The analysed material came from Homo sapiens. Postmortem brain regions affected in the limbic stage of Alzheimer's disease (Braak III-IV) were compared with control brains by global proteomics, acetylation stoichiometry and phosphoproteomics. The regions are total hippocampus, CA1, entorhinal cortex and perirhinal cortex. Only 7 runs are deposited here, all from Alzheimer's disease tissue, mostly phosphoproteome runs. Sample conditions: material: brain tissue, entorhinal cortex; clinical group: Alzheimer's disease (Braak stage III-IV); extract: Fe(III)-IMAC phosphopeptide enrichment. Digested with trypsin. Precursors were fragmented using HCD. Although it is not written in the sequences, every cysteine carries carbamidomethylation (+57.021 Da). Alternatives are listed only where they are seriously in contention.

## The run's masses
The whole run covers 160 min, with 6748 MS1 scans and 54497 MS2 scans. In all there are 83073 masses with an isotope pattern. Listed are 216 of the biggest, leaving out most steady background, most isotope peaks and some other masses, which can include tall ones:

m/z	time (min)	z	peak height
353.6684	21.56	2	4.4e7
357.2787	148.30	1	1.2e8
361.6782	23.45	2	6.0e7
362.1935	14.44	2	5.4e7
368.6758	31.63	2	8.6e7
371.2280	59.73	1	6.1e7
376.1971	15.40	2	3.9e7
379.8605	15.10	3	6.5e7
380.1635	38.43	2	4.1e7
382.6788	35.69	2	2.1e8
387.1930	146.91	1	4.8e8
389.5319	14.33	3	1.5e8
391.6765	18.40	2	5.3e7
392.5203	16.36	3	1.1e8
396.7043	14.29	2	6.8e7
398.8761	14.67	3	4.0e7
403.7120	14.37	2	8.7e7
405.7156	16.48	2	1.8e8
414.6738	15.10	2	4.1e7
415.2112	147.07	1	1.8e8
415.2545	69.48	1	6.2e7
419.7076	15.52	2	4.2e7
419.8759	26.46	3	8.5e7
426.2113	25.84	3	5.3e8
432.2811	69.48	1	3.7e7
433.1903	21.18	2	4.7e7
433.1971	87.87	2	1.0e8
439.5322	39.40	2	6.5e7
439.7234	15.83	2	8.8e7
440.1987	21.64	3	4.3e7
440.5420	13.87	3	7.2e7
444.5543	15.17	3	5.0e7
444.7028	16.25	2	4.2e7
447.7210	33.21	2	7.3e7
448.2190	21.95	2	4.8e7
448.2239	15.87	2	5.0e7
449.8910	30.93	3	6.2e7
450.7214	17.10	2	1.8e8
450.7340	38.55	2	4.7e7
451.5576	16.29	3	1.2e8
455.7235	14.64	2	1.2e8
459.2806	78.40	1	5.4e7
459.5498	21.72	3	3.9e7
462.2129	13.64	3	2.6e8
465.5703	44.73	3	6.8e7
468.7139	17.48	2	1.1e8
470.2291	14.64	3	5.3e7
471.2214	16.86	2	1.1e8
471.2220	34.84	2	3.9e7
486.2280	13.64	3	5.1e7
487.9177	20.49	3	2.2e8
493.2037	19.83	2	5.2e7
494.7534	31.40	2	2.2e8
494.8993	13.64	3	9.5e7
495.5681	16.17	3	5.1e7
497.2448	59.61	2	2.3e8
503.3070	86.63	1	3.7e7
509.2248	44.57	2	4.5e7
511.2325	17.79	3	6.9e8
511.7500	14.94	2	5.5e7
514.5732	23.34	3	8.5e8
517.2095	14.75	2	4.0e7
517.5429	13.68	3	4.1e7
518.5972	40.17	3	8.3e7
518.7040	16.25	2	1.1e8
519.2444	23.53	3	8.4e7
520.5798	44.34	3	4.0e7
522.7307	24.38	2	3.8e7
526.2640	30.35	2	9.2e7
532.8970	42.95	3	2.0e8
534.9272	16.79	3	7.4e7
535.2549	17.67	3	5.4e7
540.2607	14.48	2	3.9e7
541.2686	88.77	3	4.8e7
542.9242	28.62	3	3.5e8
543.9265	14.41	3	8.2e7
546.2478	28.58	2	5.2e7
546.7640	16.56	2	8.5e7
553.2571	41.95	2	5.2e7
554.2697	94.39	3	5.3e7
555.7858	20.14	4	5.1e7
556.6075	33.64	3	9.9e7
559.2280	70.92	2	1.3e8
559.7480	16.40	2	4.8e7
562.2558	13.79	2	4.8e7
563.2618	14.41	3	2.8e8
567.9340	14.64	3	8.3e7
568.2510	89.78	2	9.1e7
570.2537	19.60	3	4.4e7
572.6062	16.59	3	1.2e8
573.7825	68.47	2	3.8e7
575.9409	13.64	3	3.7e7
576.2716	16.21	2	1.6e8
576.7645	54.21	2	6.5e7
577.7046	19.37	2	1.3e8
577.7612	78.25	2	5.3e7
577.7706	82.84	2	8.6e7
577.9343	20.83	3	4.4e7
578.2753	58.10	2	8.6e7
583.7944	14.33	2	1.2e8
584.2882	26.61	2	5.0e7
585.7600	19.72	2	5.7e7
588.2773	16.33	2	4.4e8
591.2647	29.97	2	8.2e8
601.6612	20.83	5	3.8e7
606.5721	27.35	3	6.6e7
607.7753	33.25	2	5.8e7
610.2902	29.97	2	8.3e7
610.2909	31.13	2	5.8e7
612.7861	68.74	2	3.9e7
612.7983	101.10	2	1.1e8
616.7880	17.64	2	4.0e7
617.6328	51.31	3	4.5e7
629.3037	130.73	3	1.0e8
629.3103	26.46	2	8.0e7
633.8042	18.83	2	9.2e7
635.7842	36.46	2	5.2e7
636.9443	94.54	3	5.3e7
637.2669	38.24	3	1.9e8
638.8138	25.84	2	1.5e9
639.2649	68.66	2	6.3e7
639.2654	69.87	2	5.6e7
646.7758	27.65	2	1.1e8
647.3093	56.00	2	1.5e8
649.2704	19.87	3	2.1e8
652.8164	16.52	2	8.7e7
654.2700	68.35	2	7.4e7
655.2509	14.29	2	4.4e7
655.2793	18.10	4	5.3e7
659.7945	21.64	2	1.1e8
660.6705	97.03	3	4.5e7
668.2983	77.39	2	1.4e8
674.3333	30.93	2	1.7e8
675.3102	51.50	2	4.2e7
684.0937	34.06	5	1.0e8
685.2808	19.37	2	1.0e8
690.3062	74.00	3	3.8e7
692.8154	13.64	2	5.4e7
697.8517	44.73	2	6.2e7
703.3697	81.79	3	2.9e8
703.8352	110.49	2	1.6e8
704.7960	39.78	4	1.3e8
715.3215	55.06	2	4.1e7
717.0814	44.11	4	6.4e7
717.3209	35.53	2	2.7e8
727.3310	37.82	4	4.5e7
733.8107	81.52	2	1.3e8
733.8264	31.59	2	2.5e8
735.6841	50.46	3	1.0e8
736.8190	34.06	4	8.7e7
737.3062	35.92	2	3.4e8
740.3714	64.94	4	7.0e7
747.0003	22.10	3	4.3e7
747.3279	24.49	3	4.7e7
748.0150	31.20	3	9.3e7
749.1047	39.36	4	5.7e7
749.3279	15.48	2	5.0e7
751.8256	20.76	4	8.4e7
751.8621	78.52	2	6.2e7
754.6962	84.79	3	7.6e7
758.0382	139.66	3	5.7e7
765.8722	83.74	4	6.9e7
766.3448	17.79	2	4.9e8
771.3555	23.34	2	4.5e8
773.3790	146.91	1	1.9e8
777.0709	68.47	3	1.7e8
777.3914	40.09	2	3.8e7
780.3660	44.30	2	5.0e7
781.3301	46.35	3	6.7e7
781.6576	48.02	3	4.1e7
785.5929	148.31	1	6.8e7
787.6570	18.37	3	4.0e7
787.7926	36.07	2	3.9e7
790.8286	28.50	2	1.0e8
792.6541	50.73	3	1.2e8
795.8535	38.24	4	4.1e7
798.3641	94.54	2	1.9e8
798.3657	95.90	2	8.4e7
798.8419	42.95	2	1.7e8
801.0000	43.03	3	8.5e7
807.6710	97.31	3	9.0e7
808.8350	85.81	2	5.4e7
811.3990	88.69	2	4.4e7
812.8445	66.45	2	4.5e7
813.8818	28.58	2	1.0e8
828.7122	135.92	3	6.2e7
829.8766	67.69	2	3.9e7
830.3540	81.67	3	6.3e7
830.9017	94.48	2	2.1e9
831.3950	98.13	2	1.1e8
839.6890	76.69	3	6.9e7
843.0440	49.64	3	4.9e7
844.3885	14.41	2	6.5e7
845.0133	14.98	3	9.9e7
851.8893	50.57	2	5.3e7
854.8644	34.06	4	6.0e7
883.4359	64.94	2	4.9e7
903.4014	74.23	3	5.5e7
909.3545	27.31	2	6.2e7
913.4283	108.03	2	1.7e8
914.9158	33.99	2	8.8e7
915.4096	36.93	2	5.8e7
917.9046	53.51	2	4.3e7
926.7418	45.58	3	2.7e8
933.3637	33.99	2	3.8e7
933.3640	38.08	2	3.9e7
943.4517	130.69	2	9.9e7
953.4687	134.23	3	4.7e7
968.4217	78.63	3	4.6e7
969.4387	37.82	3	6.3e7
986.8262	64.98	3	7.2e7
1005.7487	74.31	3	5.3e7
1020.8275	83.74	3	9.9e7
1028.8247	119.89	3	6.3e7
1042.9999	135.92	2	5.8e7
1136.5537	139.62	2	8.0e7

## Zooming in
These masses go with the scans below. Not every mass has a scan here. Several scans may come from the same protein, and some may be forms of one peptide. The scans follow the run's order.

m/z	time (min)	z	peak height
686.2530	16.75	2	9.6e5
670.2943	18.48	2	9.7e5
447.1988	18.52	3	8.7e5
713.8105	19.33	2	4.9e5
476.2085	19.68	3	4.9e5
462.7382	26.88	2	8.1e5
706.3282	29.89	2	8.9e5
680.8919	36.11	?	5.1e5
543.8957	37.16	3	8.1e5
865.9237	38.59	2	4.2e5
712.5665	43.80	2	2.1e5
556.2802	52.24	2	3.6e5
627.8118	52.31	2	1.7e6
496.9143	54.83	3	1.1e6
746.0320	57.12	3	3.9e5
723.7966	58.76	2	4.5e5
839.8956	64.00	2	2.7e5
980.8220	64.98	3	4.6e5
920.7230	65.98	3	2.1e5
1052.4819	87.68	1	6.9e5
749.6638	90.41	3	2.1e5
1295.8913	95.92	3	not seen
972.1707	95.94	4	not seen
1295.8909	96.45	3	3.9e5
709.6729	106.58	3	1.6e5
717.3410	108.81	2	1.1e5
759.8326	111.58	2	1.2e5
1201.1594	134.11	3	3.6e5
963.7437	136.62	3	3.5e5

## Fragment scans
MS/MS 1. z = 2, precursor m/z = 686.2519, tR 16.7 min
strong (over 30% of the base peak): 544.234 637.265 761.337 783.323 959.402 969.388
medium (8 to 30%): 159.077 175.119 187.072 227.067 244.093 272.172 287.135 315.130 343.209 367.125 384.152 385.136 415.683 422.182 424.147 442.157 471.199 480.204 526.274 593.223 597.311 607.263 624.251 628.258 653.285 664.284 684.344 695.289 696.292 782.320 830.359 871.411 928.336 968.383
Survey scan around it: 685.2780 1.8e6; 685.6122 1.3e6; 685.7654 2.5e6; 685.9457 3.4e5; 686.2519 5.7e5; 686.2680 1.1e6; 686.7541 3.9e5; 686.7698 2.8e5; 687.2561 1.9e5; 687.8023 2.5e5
ID: GEGAES[Phospho]PGGQSCR, probability 0.99
Fragment annotation: 159.08: a2; 175.12: y1; 187.07: b2; 244.09: b3; 287.14: a4; 315.13: b4; 415.68: y8-H3PO4²⁺; 422.18: y3; 480.20: y9-H3PO4²⁺; 544.23: y11-H3PO4²⁺; 593.22: y11²⁺; 607.26: y5; 637.27: prec-H3PO4²⁺; 664.28: y6; 761.34: y7; 830.36: y8-H3PO4; 928.34: y8; 959.40: y9-H3PO4

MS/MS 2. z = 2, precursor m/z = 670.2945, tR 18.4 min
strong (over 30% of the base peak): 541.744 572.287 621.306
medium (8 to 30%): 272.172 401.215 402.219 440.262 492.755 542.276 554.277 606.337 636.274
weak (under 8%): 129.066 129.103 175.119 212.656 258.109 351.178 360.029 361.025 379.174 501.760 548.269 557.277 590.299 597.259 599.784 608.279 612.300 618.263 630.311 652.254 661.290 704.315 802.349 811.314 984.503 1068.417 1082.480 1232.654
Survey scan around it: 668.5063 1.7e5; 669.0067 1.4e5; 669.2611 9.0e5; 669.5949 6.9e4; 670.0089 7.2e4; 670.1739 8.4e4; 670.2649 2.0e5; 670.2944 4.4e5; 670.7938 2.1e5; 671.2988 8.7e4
ID: AGEPGSHPS[Phospho]PAPR, probability 0.99
Fragment annotation: 129.07: b2; 175.12: y1; 258.11: b3; 272.17: y2; 379.17: int. PGSH; 440.26: y4; 492.76: y10-H3PO4²⁺; 541.74: y10²⁺; 557.28: y11-H3PO4²⁺; 597.26: y11-H2O²⁺; 606.34: y6-H3PO4; 608.28: a7; 618.26: b7-H2O; 621.31: prec-H3PO4²⁺; 636.27: b7; 661.29: prec-H2O²⁺; 704.32: y6; 802.35: b9-H3PO4; 984.50: y10-H3PO4; 1068.42: b11; 1082.48: y10

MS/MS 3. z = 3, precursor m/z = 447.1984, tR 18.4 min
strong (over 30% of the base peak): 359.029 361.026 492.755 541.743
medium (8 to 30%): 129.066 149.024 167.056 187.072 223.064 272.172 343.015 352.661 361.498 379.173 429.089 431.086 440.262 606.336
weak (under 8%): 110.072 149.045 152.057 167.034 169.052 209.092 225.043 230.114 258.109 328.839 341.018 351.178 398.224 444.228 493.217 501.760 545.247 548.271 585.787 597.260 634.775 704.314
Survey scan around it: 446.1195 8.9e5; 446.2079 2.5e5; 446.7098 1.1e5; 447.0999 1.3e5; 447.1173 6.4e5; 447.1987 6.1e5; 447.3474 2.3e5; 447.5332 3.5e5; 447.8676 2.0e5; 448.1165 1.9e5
The same neutral mass as scan 2, in a different charge state and at about the same time. Recurring here: scan 2's b2, b3, y2, y4, y6 and y10²⁺.
ID: AGEPGSHPS[Phospho]PAPR, probability 0.99
Fragment annotation: 110.07: H immonium; 129.07: b2; 230.11: a3; 258.11: b3; 272.17: y2; 352.66: y6²⁺; 361.50: y10³⁺; 379.17: int. PGSH; 440.26: y4; 444.23: y9-H3PO4²⁺; 492.76: y10-H3PO4²⁺; 493.22: y9²⁺; 541.74: y10²⁺; 585.79: y12-H3PO4²⁺; 597.26: y11-H2O²⁺; 606.34: y6-H3PO4; 634.78: y12²⁺; 704.31: y6

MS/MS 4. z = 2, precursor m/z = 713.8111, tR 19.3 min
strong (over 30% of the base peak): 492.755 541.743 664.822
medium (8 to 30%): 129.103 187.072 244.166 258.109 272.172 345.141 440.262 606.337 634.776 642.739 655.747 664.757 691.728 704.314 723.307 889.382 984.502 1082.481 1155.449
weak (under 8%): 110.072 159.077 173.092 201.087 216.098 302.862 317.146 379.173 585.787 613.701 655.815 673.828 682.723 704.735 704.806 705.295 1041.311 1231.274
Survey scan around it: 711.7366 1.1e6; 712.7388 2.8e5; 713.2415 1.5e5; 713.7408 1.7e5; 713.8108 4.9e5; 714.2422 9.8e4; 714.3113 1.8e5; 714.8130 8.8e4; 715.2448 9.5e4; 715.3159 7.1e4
Compared with scan 2, this peptide measures about 87.03 Da heavier. Recurring here: that scan's y2, y4, y6, y10 and y10²⁺. Shifted by that mass: that scan's b2 to 216.10 (b3 here), b3 to 345.14 (b4 here), b7 to 723.31 (b8 here), b11 to 1155.45 (b12 here).
ID: SAGEPGSHPS[Phospho]PAPR, probability 0.90
Fragment annotation: 110.07: H immonium; 159.08: b2; 187.07: int. GE; 216.10: b3; 258.11: int. AGE; 272.17: y2; 317.15: a4; 345.14: b4; 379.17: int. PGSH; 440.26: y4; 492.76: y10-H3PO4²⁺; 541.74: y10²⁺; 585.79: y12-H3PO4²⁺; 606.34: y6-H3PO4; 634.78: y12²⁺; 664.82: prec-H3PO4²⁺; 704.31: y6; 704.81: prec-H2O²⁺; 705.30: prec-NH3²⁺; 723.31: b8; 889.38: b10-H3PO4; 984.50: y10-H3PO4; 1082.48: y10; 1155.45: b12

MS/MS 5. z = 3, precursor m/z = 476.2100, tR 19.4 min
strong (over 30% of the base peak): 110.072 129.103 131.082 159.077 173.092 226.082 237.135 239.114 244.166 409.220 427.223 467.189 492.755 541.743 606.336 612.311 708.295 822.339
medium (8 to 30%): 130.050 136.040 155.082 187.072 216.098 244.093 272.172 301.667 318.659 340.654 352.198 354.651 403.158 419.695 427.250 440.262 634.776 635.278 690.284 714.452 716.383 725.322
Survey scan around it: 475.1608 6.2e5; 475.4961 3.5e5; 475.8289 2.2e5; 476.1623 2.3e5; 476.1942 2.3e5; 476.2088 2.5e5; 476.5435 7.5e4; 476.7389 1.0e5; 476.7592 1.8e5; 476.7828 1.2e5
The same neutral mass as scan 4, in a different charge state and at about the same time. Recurring here: that scan's b2, b3, y2, y4, y10²⁺ and y12²⁺.
ID: SAGEPGSHPS[Phospho]PAPR, probability 0.85
Fragment annotation: 110.07: H immonium; 131.08: a2; 159.08: b2; 216.10: b3; 272.17: y2; 440.26: y4; 492.76: y10-H3PO4²⁺; 541.74: y10²⁺; 606.34: y6-H3PO4; 634.78: y12²⁺; 635.28: y12²⁺+i

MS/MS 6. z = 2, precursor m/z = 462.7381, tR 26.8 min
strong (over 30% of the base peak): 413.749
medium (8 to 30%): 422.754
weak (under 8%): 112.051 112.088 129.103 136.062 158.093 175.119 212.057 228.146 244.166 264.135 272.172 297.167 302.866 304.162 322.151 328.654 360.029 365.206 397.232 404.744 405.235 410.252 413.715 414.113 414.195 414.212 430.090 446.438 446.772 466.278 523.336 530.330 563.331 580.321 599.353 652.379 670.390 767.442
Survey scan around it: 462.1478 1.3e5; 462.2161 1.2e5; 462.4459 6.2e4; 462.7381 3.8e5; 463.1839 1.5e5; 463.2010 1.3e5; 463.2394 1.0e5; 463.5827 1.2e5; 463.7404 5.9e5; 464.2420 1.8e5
ID: RAS[Phospho]LLER, probability 0.99
Fragment annotation: 112.09: R-NH3 immonium; 158.09: y1-NH3; 175.12: y1; 228.15: b2; 297.17: b3-H3PO4; 304.16: y2; 410.25: b4-H3PO4; 413.75: prec-H3PO4²⁺; 523.34: b5-H3PO4; 530.33: y4; 599.35: y5-H3PO4; 652.38: b6-H3PO4; 670.39: y6-H3PO4

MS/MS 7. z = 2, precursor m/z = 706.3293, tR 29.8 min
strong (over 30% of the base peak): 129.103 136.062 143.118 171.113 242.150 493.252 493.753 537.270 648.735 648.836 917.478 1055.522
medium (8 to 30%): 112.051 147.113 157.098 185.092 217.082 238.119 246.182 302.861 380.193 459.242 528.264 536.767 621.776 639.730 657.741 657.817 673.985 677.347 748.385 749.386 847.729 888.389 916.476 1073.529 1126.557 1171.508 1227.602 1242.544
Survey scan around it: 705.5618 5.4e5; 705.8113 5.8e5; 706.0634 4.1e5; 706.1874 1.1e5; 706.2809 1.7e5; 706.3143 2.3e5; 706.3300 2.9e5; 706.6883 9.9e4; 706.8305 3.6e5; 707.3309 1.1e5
ID: AVASS[Phospho]PAATNSEVK, probability 0.98
Fragment annotation: 129.10: y1-H2O; 143.12: a2; 147.11: y1; 171.11: b2; 242.15: b3; 246.18: y2; 493.25: y10-H3PO4²⁺; 536.77: y11-H3PO4²⁺; 677.35: y6; 748.39: y7; 916.48: y9

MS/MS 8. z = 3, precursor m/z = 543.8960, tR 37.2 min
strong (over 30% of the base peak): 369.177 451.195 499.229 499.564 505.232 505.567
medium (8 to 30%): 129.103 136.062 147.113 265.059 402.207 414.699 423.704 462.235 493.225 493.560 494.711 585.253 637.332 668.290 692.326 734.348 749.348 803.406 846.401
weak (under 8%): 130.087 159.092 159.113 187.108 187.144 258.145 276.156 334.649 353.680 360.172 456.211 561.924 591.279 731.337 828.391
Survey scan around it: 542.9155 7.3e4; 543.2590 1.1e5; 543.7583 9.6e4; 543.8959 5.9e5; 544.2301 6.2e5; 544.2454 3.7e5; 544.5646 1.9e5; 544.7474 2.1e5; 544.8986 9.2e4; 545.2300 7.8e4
ID: ESKEET[Phospho]PGTEWEK, probability 0.75; else ES[Phospho]KEETPGTEWEK, probability 0.25
The peaks do not settle the modification site.
Fragment annotation for the first candidate: 129.10: y1-H2O; 130.09: y1-NH3; 147.11: y1; 159.09: W immonium; 258.15: y2-H2O; 276.16: y2; 414.70: y7-H2O²⁺; 423.70: y7²⁺; 456.21: b4-H2O; 462.24: y3; 585.25: b5-H2O; 591.28: y4; 692.33: y5; 731.34: y6-H2O; 749.35: y6; 828.39: y7-H2O; 846.40: y7

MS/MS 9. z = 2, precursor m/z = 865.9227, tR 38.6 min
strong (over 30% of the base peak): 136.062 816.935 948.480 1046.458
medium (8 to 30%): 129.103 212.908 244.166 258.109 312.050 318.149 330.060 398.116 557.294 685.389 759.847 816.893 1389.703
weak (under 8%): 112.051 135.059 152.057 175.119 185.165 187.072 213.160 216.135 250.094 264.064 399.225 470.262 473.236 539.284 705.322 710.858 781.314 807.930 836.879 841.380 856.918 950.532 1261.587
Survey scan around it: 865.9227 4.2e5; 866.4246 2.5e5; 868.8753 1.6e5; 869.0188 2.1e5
ID: LVGEASKPPAPSEGS[Phospho]PK, probability 0.75; else LVGEASKPPAPS[Phospho]EGSPK, probability 0.15
The peaks do not settle the modification site.
Fragment annotation for the first candidate: 129.10: y1-H2O; 185.17: a2; 187.07: int. GE; 213.16: b2; 216.14: int. SK; 244.17: y2; 258.11: int. GEA; 399.23: b4; 470.26: b5; 539.28: b6-H2O; 557.29: b6; 685.39: b7; 710.86: y15-H3PO4²⁺; 759.85: y15²⁺; 781.31: y7; 816.94: prec-H3PO4²⁺; 856.92: prec-H2O²⁺; 948.48: y10-H3PO4; 950.53: b10; 1046.46: y10; 1261.59: y12; 1389.70: b15-H3PO4

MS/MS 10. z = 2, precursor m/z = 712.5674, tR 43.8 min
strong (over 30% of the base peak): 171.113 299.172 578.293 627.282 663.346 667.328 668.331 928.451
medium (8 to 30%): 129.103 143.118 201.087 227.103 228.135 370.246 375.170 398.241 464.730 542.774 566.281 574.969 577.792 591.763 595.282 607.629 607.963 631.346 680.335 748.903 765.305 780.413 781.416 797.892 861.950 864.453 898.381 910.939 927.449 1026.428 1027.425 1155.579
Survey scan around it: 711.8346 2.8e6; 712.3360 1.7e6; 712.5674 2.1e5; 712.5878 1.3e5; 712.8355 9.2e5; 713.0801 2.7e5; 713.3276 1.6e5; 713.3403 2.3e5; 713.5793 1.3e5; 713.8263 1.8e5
ID: none found

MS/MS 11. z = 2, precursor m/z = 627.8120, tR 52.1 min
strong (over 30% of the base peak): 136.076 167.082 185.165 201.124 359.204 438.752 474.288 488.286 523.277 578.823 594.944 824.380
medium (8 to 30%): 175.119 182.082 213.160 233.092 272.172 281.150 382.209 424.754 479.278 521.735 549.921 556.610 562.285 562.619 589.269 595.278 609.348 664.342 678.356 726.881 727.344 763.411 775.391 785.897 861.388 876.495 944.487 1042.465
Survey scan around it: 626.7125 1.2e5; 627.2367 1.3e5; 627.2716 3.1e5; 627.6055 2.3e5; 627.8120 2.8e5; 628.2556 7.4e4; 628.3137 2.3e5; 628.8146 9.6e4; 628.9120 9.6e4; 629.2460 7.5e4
ID: VLS[Phospho]HKESLVY, probability 0.40; else VLSHKES[Phospho]LVY, probability 0.35
The peaks do not settle the modification site.
Fragment annotation for the first candidate: 136.08: Y immonium; 182.08: y1; 185.17: a2; 201.12: int. SL; 213.16: b2; 281.15: y2; 382.21: b7-H3PO4²⁺; 438.75: b8-H3PO4²⁺; 488.29: b9-H3PO4²⁺; 521.74: y8²⁺; 578.82: prec-H3PO4²⁺; 763.41: b7-H3PO4; 861.39: b7; 876.50: b8-H3PO4; 944.49: y8-H3PO4; 1042.47: y8

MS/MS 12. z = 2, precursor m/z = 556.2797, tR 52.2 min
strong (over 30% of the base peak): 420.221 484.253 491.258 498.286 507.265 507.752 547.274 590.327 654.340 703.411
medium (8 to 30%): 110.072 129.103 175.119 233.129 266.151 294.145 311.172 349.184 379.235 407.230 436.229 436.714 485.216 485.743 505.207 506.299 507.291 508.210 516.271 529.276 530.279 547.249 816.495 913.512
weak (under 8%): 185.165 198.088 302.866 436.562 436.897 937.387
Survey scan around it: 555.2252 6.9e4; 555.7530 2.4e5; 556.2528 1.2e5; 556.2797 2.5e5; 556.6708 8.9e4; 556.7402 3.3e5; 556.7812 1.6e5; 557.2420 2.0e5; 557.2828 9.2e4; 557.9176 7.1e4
ID: QS[Phospho]IIVAASSR, probability 0.99
Fragment annotation: 175.12: y1; 198.09: b2-H3PO4; 311.17: b3-H3PO4; 349.18: y3; 420.22: y4; 491.26: y5; 505.21: b4-NH3; 507.29: prec-H3PO4²⁺; 547.27: prec-H2O²⁺; 590.33: y6; 703.41: y7; 816.50: y8

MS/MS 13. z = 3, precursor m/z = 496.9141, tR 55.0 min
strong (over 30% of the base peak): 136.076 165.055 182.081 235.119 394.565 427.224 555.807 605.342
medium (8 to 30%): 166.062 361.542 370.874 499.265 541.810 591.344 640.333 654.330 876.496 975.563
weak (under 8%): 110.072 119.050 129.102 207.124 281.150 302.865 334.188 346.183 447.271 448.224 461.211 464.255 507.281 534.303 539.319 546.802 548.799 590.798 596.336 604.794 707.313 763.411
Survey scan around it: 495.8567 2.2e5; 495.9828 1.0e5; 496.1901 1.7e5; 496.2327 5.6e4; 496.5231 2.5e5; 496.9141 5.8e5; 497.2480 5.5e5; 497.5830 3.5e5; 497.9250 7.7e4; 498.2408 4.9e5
ID: PHVLSHKES[Phospho]LVY, probability 0.90; else PHVLS[Phospho]HKESLVY, probability 0.10
The peaks do not settle the modification site.
Fragment annotation for the first candidate: 110.07: H immonium; 136.08: Y immonium; 182.08: y1; 207.12: a2; 235.12: b2; 281.15: y2; 334.19: b3; 447.27: b4; 464.26: prec-H3PO4³⁺; 499.27: b9-H3PO4²⁺; 534.30: b5; 555.81: b10-H3PO4²⁺; 604.79: b10²⁺; 605.34: b11-H3PO4²⁺; 654.33: b11²⁺

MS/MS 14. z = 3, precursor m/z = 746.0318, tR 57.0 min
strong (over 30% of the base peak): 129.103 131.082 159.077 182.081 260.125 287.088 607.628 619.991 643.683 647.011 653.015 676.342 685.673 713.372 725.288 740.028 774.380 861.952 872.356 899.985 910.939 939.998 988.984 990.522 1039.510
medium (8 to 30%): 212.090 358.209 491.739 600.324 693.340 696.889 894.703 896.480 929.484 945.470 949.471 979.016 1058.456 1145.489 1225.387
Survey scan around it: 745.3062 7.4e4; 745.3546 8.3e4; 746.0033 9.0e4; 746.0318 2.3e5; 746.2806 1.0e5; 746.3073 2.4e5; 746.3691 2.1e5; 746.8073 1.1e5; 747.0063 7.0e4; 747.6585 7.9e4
ID: SATSSASRPHVLS[Phospho]HKESLVY, probability 0.75; else SATSSASRPHVLSHKES[Phospho]LVY, probability 0.10
The peaks do not settle the modification site.
Fragment annotation for the first candidate: 131.08: a2; 159.08: b2; 182.08: y1; 260.13: b3; 491.74: b10²⁺; 693.34: y18³⁺; 713.37: prec-H3PO4³⁺; 740.03: prec-H2O³⁺; 896.48: y16-H3PO4²⁺; 929.48: b18-H3PO4²⁺; 940.00: y17-H3PO4²⁺; 945.47: y16²⁺; 979.02: b19-H3PO4²⁺; 988.98: y17²⁺; 990.52: y18-H3PO4²⁺; 1039.51: y18²⁺

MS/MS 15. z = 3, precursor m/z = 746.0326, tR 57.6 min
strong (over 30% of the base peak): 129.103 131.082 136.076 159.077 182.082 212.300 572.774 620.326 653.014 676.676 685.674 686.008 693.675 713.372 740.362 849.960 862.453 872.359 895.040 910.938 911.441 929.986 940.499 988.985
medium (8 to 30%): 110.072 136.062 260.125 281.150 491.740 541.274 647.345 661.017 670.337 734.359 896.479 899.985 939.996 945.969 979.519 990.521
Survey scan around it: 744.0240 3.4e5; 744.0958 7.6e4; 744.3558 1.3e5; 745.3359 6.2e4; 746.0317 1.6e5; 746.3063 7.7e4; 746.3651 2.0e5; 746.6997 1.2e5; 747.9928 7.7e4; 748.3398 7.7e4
ID: SATSSASRPHVLS[Phospho]HKESLVY, probability 0.75; else SATSSASRPHVLSHKES[Phospho]LVY, probability 0.15
The peaks do not settle the modification site.
Fragment annotation for the first candidate: 110.07: H immonium; 131.08: a2; 136.08: Y immonium; 159.08: b2; 182.08: y1; 260.13: b3; 281.15: y2; 491.74: b10²⁺; 541.27: b11²⁺; 713.37: prec-H3PO4³⁺; 740.36: prec-NH3³⁺; 896.48: y16-H3PO4²⁺; 940.00: y17-H3PO4²⁺; 940.50: y17-H3PO4²⁺+i; 988.99: y17²⁺; 990.52: y18-H3PO4²⁺

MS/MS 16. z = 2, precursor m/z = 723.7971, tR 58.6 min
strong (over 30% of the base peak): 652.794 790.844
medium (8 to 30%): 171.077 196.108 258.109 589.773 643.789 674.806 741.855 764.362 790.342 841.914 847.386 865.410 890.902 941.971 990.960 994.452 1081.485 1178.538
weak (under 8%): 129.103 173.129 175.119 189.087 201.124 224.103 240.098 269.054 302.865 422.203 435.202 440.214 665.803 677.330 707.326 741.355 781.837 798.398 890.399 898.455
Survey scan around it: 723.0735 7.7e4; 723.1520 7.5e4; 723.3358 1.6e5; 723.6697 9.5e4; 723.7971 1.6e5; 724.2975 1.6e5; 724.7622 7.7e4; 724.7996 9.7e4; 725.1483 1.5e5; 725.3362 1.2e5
ID: TS[Phospho]PSETSLEMER, probability 0.90; else T[Phospho]SPSETSLEMER, probability 0.10
The peaks do not settle the modification site.
Fragment annotation for the first candidate: 171.08: b2-H3PO4; 175.12: y1; 269.05: b2; 435.20: y3; 589.77: y10²⁺; 674.81: prec-H3PO4²⁺; 677.33: y5; 764.36: y6; 865.41: y7; 994.45: y8; 1081.49: y9; 1178.54: y10

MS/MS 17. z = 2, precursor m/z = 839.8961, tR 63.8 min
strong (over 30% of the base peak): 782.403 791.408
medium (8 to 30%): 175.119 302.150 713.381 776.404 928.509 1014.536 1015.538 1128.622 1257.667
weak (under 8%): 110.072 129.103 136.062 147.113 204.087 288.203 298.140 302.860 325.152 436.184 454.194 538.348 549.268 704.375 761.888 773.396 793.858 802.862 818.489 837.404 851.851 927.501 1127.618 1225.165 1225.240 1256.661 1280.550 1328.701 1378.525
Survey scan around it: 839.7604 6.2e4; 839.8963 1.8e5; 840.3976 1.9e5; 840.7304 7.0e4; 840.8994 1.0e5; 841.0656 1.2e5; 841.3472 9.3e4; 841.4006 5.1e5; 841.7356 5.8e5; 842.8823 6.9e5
ID: S[Phospho]SPAELSSSSQHLLR, probability 0.50; else SS[Phospho]PAELSSSSQHLLR, probability 0.40
The peaks do not settle the modification site.
Fragment annotation for the first candidate: 110.07: H immonium; 175.12: y1; 288.20: y2; 325.15: b4-H3PO4; 454.19: b5-H3PO4; 538.35: y4; 927.50: y8; 1014.54: y9; 1127.62: y10; 1256.66: y11

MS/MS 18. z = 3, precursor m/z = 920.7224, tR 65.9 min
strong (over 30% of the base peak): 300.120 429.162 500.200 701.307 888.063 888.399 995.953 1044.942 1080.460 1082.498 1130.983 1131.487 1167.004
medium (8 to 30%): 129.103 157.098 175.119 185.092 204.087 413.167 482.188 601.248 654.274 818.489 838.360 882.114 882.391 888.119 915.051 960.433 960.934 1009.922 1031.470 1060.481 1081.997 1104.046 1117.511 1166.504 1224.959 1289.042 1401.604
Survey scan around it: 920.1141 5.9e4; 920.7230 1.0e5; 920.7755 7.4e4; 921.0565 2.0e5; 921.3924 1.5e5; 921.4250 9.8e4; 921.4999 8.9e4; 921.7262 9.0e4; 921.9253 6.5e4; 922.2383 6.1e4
ID: SPDEATAADQESEDDLSASRTS[Phospho]LER, probability 0.20; else SPDEATAADQESEDDLSAS[Phospho]RTSLER, probability 0.20; else SPDEATAADQESEDDLS[Phospho]ASRTSLER, probability 0.20; else SPDEATAADQES[Phospho]EDDLSASRTSLER, probability 0.15
The peaks do not settle the modification site.
Fragment annotation for the first candidate: 157.10: a2; 175.12: y1; 185.09: b2; 300.12: b3; 413.17: int. PDEA; 429.16: b4; 482.19: b5-H2O; 500.20: b5; 601.25: b6; 654.27: b7-H2O; 888.06: prec-H3PO4³⁺; 888.40: prec-H3PO4³⁺+i; 915.05: prec-NH3³⁺; 960.43: y17-H3PO4²⁺; 960.93: y17-H3PO4²⁺+i; 995.95: y18-H3PO4²⁺; 1031.47: y19-H3PO4²⁺; 1044.94: y18²⁺; 1080.46: y19²⁺; 1082.00: y20-H3PO4²⁺; 1082.50: y20-H3PO4²⁺+i; 1117.51: y21-H3PO4²⁺; 1130.98: y20²⁺; 1131.49: y20²⁺+i; 1166.50: y21²⁺; 1167.00: y21²⁺+i

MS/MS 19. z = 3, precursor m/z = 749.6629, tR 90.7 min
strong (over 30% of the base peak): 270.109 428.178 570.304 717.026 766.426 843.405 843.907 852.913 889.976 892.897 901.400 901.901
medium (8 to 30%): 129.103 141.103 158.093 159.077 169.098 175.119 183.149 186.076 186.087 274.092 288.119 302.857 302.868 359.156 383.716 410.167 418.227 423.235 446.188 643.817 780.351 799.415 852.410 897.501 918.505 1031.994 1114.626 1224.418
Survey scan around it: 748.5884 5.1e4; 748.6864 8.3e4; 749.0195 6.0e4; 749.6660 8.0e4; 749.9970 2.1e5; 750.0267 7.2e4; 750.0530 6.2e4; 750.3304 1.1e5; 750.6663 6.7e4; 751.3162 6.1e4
ID: GTEASPPQNNSGSSS[Phospho]PVFTFR, probability 0.80
Fragment annotation: 158.09: y1-NH3; 159.08: b2; 175.12: y1; 270.11: b3-H2O; 288.12: b3; 359.16: b4; 383.72: y6²⁺; 418.23: y7-H3PO4²⁺; 423.24: y3; 428.18: b5-H2O; 446.19: b5; 570.30: y4; 766.43: y6; 852.41: y16-H3PO4²⁺; 852.91: y16-H3PO4²⁺+i; 901.40: y16²⁺; 901.90: y16²⁺+i

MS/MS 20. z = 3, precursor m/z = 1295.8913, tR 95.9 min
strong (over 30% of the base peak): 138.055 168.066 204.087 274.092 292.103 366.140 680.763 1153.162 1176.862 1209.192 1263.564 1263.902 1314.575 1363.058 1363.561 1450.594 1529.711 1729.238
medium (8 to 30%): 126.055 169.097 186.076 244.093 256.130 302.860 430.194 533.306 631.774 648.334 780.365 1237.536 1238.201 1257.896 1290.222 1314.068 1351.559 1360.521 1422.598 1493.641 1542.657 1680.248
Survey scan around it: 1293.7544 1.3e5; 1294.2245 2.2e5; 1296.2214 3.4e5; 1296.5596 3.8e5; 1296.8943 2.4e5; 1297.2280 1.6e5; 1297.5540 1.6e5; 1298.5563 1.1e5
ID: SSSPAPEFLASSPPDNKS[Phospho]PDEATAADQESEDDLSASR, probability 0.50
Fragment annotation: 244.09: b3-H2O; 430.19: b5; 533.31: y5; 648.33: y6; 1290.22: prec-NH3³⁺; 1314.07: y25-H3PO4²⁺; 1314.58: y25-H3PO4²⁺+i; 1351.56: y12; 1363.06: y25²⁺; 1363.56: y25²⁺+i; 1422.60: y13; 1493.64: y14

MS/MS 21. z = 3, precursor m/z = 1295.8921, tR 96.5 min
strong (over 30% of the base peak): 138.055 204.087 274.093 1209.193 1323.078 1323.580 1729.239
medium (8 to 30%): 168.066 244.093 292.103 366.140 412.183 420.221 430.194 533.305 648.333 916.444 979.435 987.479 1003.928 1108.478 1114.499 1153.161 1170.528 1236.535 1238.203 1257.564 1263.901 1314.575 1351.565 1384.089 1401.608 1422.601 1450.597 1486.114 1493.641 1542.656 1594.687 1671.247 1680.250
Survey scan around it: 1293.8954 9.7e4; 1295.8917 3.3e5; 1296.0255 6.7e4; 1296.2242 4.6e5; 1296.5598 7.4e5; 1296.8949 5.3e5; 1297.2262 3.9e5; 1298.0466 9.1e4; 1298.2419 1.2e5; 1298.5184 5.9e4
ID: SSSPAPEFLASS[Phospho]PPDNKSPDEATAADQESEDDLSASR, probability 0.80; else SSSPAPEFLAS[Phospho]SPPDNKSPDEATAADQESEDDLSASR, probability 0.05
The peaks do not settle the modification site.
Fragment annotation for the first candidate: 244.09: b3-H2O; 412.18: b5-H2O; 420.22: y4; 430.19: b5; 533.31: y5; 648.33: y6; 916.44: b9; 979.44: y9; 987.48: b10; 1003.93: y19²⁺; 1108.48: y10; 1236.54: y11; 1314.58: y25-NH3²⁺; 1323.08: y25²⁺; 1323.58: y25²⁺+i; 1351.57: y12; 1422.60: y13; 1493.64: y14; 1594.69: y15

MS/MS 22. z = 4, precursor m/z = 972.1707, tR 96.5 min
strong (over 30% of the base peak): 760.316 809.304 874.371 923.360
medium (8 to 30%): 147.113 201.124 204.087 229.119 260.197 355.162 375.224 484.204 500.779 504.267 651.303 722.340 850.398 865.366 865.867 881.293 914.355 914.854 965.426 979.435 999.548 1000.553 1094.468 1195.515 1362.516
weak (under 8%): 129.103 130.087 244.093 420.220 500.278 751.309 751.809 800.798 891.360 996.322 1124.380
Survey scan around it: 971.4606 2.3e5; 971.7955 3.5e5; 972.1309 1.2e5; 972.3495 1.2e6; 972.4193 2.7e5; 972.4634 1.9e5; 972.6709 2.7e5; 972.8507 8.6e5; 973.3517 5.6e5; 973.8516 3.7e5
ID: SSS[Phospho]PAPEFLASSPPDNKSPDEATAADQESEDDLSASR, probability 0.20; else SSSPAPEFLASS[Phospho]PPDNKSPDEATAADQESEDDLSASR, probability 0.15; else SSSPAPEFLASSPPDNKS[Phospho]PDEATAADQESEDDLSASR, probability 0.10; else S[Phospho]SSPAPEFLASSPPDNKSPDEATAADQESEDDLSASR, probability 0.05
The peaks do not settle the modification site.
Fragment annotation for the first candidate: 244.09: b3-H3PO4; 420.22: y4; 979.44: y9

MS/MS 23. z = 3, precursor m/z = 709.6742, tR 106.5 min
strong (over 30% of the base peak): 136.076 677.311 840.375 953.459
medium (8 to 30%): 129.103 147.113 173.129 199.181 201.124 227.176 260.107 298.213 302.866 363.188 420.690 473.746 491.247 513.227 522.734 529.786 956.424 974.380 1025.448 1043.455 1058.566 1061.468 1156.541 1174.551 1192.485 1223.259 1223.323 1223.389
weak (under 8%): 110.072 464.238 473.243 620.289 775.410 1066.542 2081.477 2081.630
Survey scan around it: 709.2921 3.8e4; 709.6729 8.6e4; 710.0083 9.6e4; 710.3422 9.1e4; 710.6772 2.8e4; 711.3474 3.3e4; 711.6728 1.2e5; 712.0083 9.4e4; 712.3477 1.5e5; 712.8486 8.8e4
ID: LIHNDS[Phospho]LTSLIYGEQSEK, probability 0.98
Fragment annotation: 110.07: H immonium; 129.10: y1-H2O; 136.08: Y immonium; 147.11: y1; 173.13: int. SL-CO; 199.18: a2; 201.12: int. SL; 227.18: b2; 363.19: y3; 420.69: y7²⁺; 491.25: y4; 620.29: y5; 677.31: y6; 775.41: b7-H3PO4; 840.38: y7; 953.46: y8; 956.42: b8-H2O; 1043.46: b9-H2O; 1061.47: b9; 1066.54: y9; 1156.54: b10-H2O; 1174.55: b10

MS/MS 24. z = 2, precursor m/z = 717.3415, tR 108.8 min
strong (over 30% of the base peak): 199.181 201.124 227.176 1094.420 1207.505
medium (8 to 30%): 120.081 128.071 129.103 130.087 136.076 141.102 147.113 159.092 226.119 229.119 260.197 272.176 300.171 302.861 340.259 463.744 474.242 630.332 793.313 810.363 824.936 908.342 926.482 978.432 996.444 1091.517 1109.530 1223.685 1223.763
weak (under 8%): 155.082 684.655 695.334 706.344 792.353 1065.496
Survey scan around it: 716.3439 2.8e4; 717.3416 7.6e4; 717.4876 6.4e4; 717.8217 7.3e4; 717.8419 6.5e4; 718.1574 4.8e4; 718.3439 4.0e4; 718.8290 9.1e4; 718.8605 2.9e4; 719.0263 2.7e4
ID: LIIWDSYT[Phospho]TNK, probability 0.45; else LIIWDS[Phospho]YTTNK, probability 0.25; else LIIWDSYTT[Phospho]NK, probability 0.25
The peaks do not settle the modification site.
Fragment annotation for the first candidate: 129.10: y1-H2O; 130.09: y1-NH3; 136.08: Y immonium; 147.11: y1; 159.09: W immonium; 199.18: a2; 227.18: b2; 272.18: int. IW-CO; 300.17: int. IW; 340.26: b3; 695.33: y6-H3PO4; 793.31: y6; 810.36: y7-H3PO4; 908.34: y7; 996.44: y8-H3PO4; 1094.42: y8; 1109.53: y9-H3PO4; 1207.51: y9

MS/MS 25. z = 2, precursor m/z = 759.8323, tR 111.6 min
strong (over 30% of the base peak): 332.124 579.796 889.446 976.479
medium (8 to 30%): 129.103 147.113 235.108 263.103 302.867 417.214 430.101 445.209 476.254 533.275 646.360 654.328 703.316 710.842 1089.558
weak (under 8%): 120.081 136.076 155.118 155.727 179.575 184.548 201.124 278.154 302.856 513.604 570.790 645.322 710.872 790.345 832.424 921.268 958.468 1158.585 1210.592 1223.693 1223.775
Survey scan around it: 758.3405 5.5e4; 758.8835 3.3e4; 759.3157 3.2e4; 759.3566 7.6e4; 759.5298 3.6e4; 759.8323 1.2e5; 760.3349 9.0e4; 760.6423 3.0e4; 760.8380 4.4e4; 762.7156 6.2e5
ID: DFS[Phospho]ISGGELGPTMK, probability 0.99
Fragment annotation: 120.08: F immonium; 129.10: y1-H2O; 147.11: y1; 201.12: int. IS; 235.11: a2; 263.10: b2; 278.15: y2; 332.12: b3-H3PO4; 430.10: b3; 445.21: b4-H3PO4; 476.25: y4; 533.28: y5; 579.80: y12-H3PO4²⁺; 646.36: y6; 710.84: prec-H3PO4²⁺; 832.42: y8; 889.45: y9; 958.47: y10-H2O; 976.48: y10; 1089.56: y11; 1158.59: y12-H3PO4

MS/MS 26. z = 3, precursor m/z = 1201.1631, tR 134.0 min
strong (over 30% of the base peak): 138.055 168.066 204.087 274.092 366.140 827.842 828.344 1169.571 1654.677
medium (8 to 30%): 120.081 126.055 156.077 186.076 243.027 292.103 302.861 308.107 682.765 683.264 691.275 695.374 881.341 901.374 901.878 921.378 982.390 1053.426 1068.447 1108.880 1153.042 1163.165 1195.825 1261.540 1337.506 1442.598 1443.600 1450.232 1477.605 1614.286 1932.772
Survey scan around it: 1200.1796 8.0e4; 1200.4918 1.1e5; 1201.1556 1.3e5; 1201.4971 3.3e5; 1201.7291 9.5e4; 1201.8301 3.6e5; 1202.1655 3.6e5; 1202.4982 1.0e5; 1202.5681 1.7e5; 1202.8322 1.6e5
ID: QT[Phospho]FTGHESDINAICFFPNGNAFATGSDDATCR, probability 0.25; else QTFT[Phospho]GHESDINAICFFPNGNAFATGSDDATCR, probability 0.20; else QTFTGHES[Phospho]DINAICFFPNGNAFATGSDDATCR, probability 0.15
The peaks do not settle the modification site.
Fragment annotation for the first candidate: 120.08: F immonium; 682.77: b12-NH3²⁺; 683.26: b12-NH3²⁺+i; 691.28: b12²⁺; 827.84: b14²⁺; 828.34: b14²⁺+i; 881.34: y8; 901.37: b15²⁺; 901.88: b15²⁺+i; 982.39: y9; 1053.43: y10; 1442.60: y14; 1443.60: y14+i; 1477.61: b13-NH3; 1654.68: b14

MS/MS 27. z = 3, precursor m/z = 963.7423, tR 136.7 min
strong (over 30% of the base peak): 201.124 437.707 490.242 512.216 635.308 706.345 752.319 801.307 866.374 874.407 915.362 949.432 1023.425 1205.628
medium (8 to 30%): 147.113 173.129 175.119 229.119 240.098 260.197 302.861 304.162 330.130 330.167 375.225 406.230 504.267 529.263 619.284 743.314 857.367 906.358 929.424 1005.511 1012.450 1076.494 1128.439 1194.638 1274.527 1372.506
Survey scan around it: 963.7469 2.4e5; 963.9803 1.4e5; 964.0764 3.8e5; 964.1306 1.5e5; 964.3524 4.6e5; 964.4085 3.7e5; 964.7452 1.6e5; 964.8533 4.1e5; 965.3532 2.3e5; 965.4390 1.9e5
ID: AN[Deamidated]NRAAEEAFVNDIDESS[Phospho]PGTEWER isolated at M+1, probability 0.45; else ANN[Deamidated]RAAEEAFVNDIDESS[Phospho]PGTEWER isolated at M+1, probability 0.40; else ANNRAAEEAFVN[Deamidated]DIDESS[Phospho]PGTEWER isolated at M+1, probability 0.05
Fragment annotation for the first candidate: 175.12: y1; 304.16: y2; 330.13: int. AEE; 437.71: y7²⁺; 490.24: y3; 619.28: y4; 874.41: y7; 1128.44: y9; 1274.53: y11-H3PO4; 1372.51: y11

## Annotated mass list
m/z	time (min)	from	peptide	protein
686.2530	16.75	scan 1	GEGAES[Phospho]PGGQSCR	FARP1
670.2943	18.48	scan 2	AGEPGSHPS[Phospho]PAPR	FARP1
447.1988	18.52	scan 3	AGEPGSHPS[Phospho]PAPR	FARP1
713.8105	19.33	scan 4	SAGEPGSHPS[Phospho]PAPR	FARP1
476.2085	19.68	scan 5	SAGEPGSHPS[Phospho]PAPR	FARP1
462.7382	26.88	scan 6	RAS[Phospho]LLER	CAMSAP3
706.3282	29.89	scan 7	AVASS[Phospho]PAATNSEVK	CAMSAP3
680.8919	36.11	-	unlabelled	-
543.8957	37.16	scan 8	ESKEET[Phospho]PGTEWEK (site uncertain)	CLTB
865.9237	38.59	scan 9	LVGEASKPPAPSEGS[Phospho]PK (site uncertain)	CAMSAP3
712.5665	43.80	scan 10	unlabelled	-
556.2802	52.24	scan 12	QS[Phospho]IIVAASSR	FARP1
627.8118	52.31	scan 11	VLS[Phospho]HKESLVY (only a guess)	FARP1, if the peptide is right
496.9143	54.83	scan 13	PHVLSHKES[Phospho]LVY (site uncertain)	FARP1
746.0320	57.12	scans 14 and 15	SATSSASRPHVLS[Phospho]HKESLVY (site uncertain)	FARP1
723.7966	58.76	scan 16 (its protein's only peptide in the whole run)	TS[Phospho]PSETSLEMER (site uncertain)	TMEM63C (rests on one peptide)
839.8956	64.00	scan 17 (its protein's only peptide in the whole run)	S[Phospho]SPAELSSSSQHLLR (site uncertain)	GAB2 (rests on one peptide)
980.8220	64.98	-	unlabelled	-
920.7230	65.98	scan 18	SPDEATAADQESEDDLSASRTS[Phospho]LER (only a guess)	FARP1, if the peptide is right
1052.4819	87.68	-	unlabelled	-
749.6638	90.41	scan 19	GTEASPPQNNSGSSS[Phospho]PVFTFR (uncertain)	CAMSAP3, if the peptide is right
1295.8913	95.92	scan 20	SSSPAPEFLASSPPDNKS[Phospho]PDEATAADQESEDDLSASR (uncertain)	FARP1, if the peptide is right
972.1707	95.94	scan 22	SSS[Phospho]PAPEFLASSPPDNKSPDEATAADQESEDDLSASR (only a guess)	FARP1, if the peptide is right
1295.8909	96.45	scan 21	SSSPAPEFLASS[Phospho]PPDNKSPDEATAADQESEDDLSASR (site uncertain)	FARP1
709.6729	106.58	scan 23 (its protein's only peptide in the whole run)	LIHNDS[Phospho]LTSLIYGEQSEK	TMEM63C (rests on one peptide)
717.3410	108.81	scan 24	LIIWDSYT[Phospho]TNK (site uncertain)	GNB1 (or a close relative)
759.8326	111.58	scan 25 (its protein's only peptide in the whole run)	DFS[Phospho]ISGGELGPTMK	ACSBG1 (rests on one peptide)
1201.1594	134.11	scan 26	QT[Phospho]FTGHESDINAICFFPNGNAFATGSDDATCR (only a guess)	GNB1, if the peptide is right
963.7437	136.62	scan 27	AN[Deamidated]NRAAEEAFVNDIDESS[Phospho]PGTEWER isolated at M+1 (uncertain)	CLTA (or a close relative)

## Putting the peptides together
- Scans 1, 2, 3, 4, 5, 12, 13, 14, 15 and 21: 7 peptides of FERM, ARHGEF and pleckstrin domain-containing protein 1 (FARP1, Q9Y4F1). These scans cover residues 398-410, 418-431, 832-841, 861-897 and 1026-1045 of its 1045 residues. Scans 11, 18, 20 and 22 may belong here too.
- Scans 6, 7 and 9: 3 peptides of Calmodulin-regulated spectrin-associated protein 3 (CAMSAP3, Q9P1Y5). These scans cover residues 533-563 and 903-909 of its 1249 residues. Scan 19 may belong here too.
- Scans 16 and 23: 2 peptides of Osmosensitive cation channel TMEM63C (TMEM63C, Q9P1W3). These scans cover residues 72-101 of its 806 residues.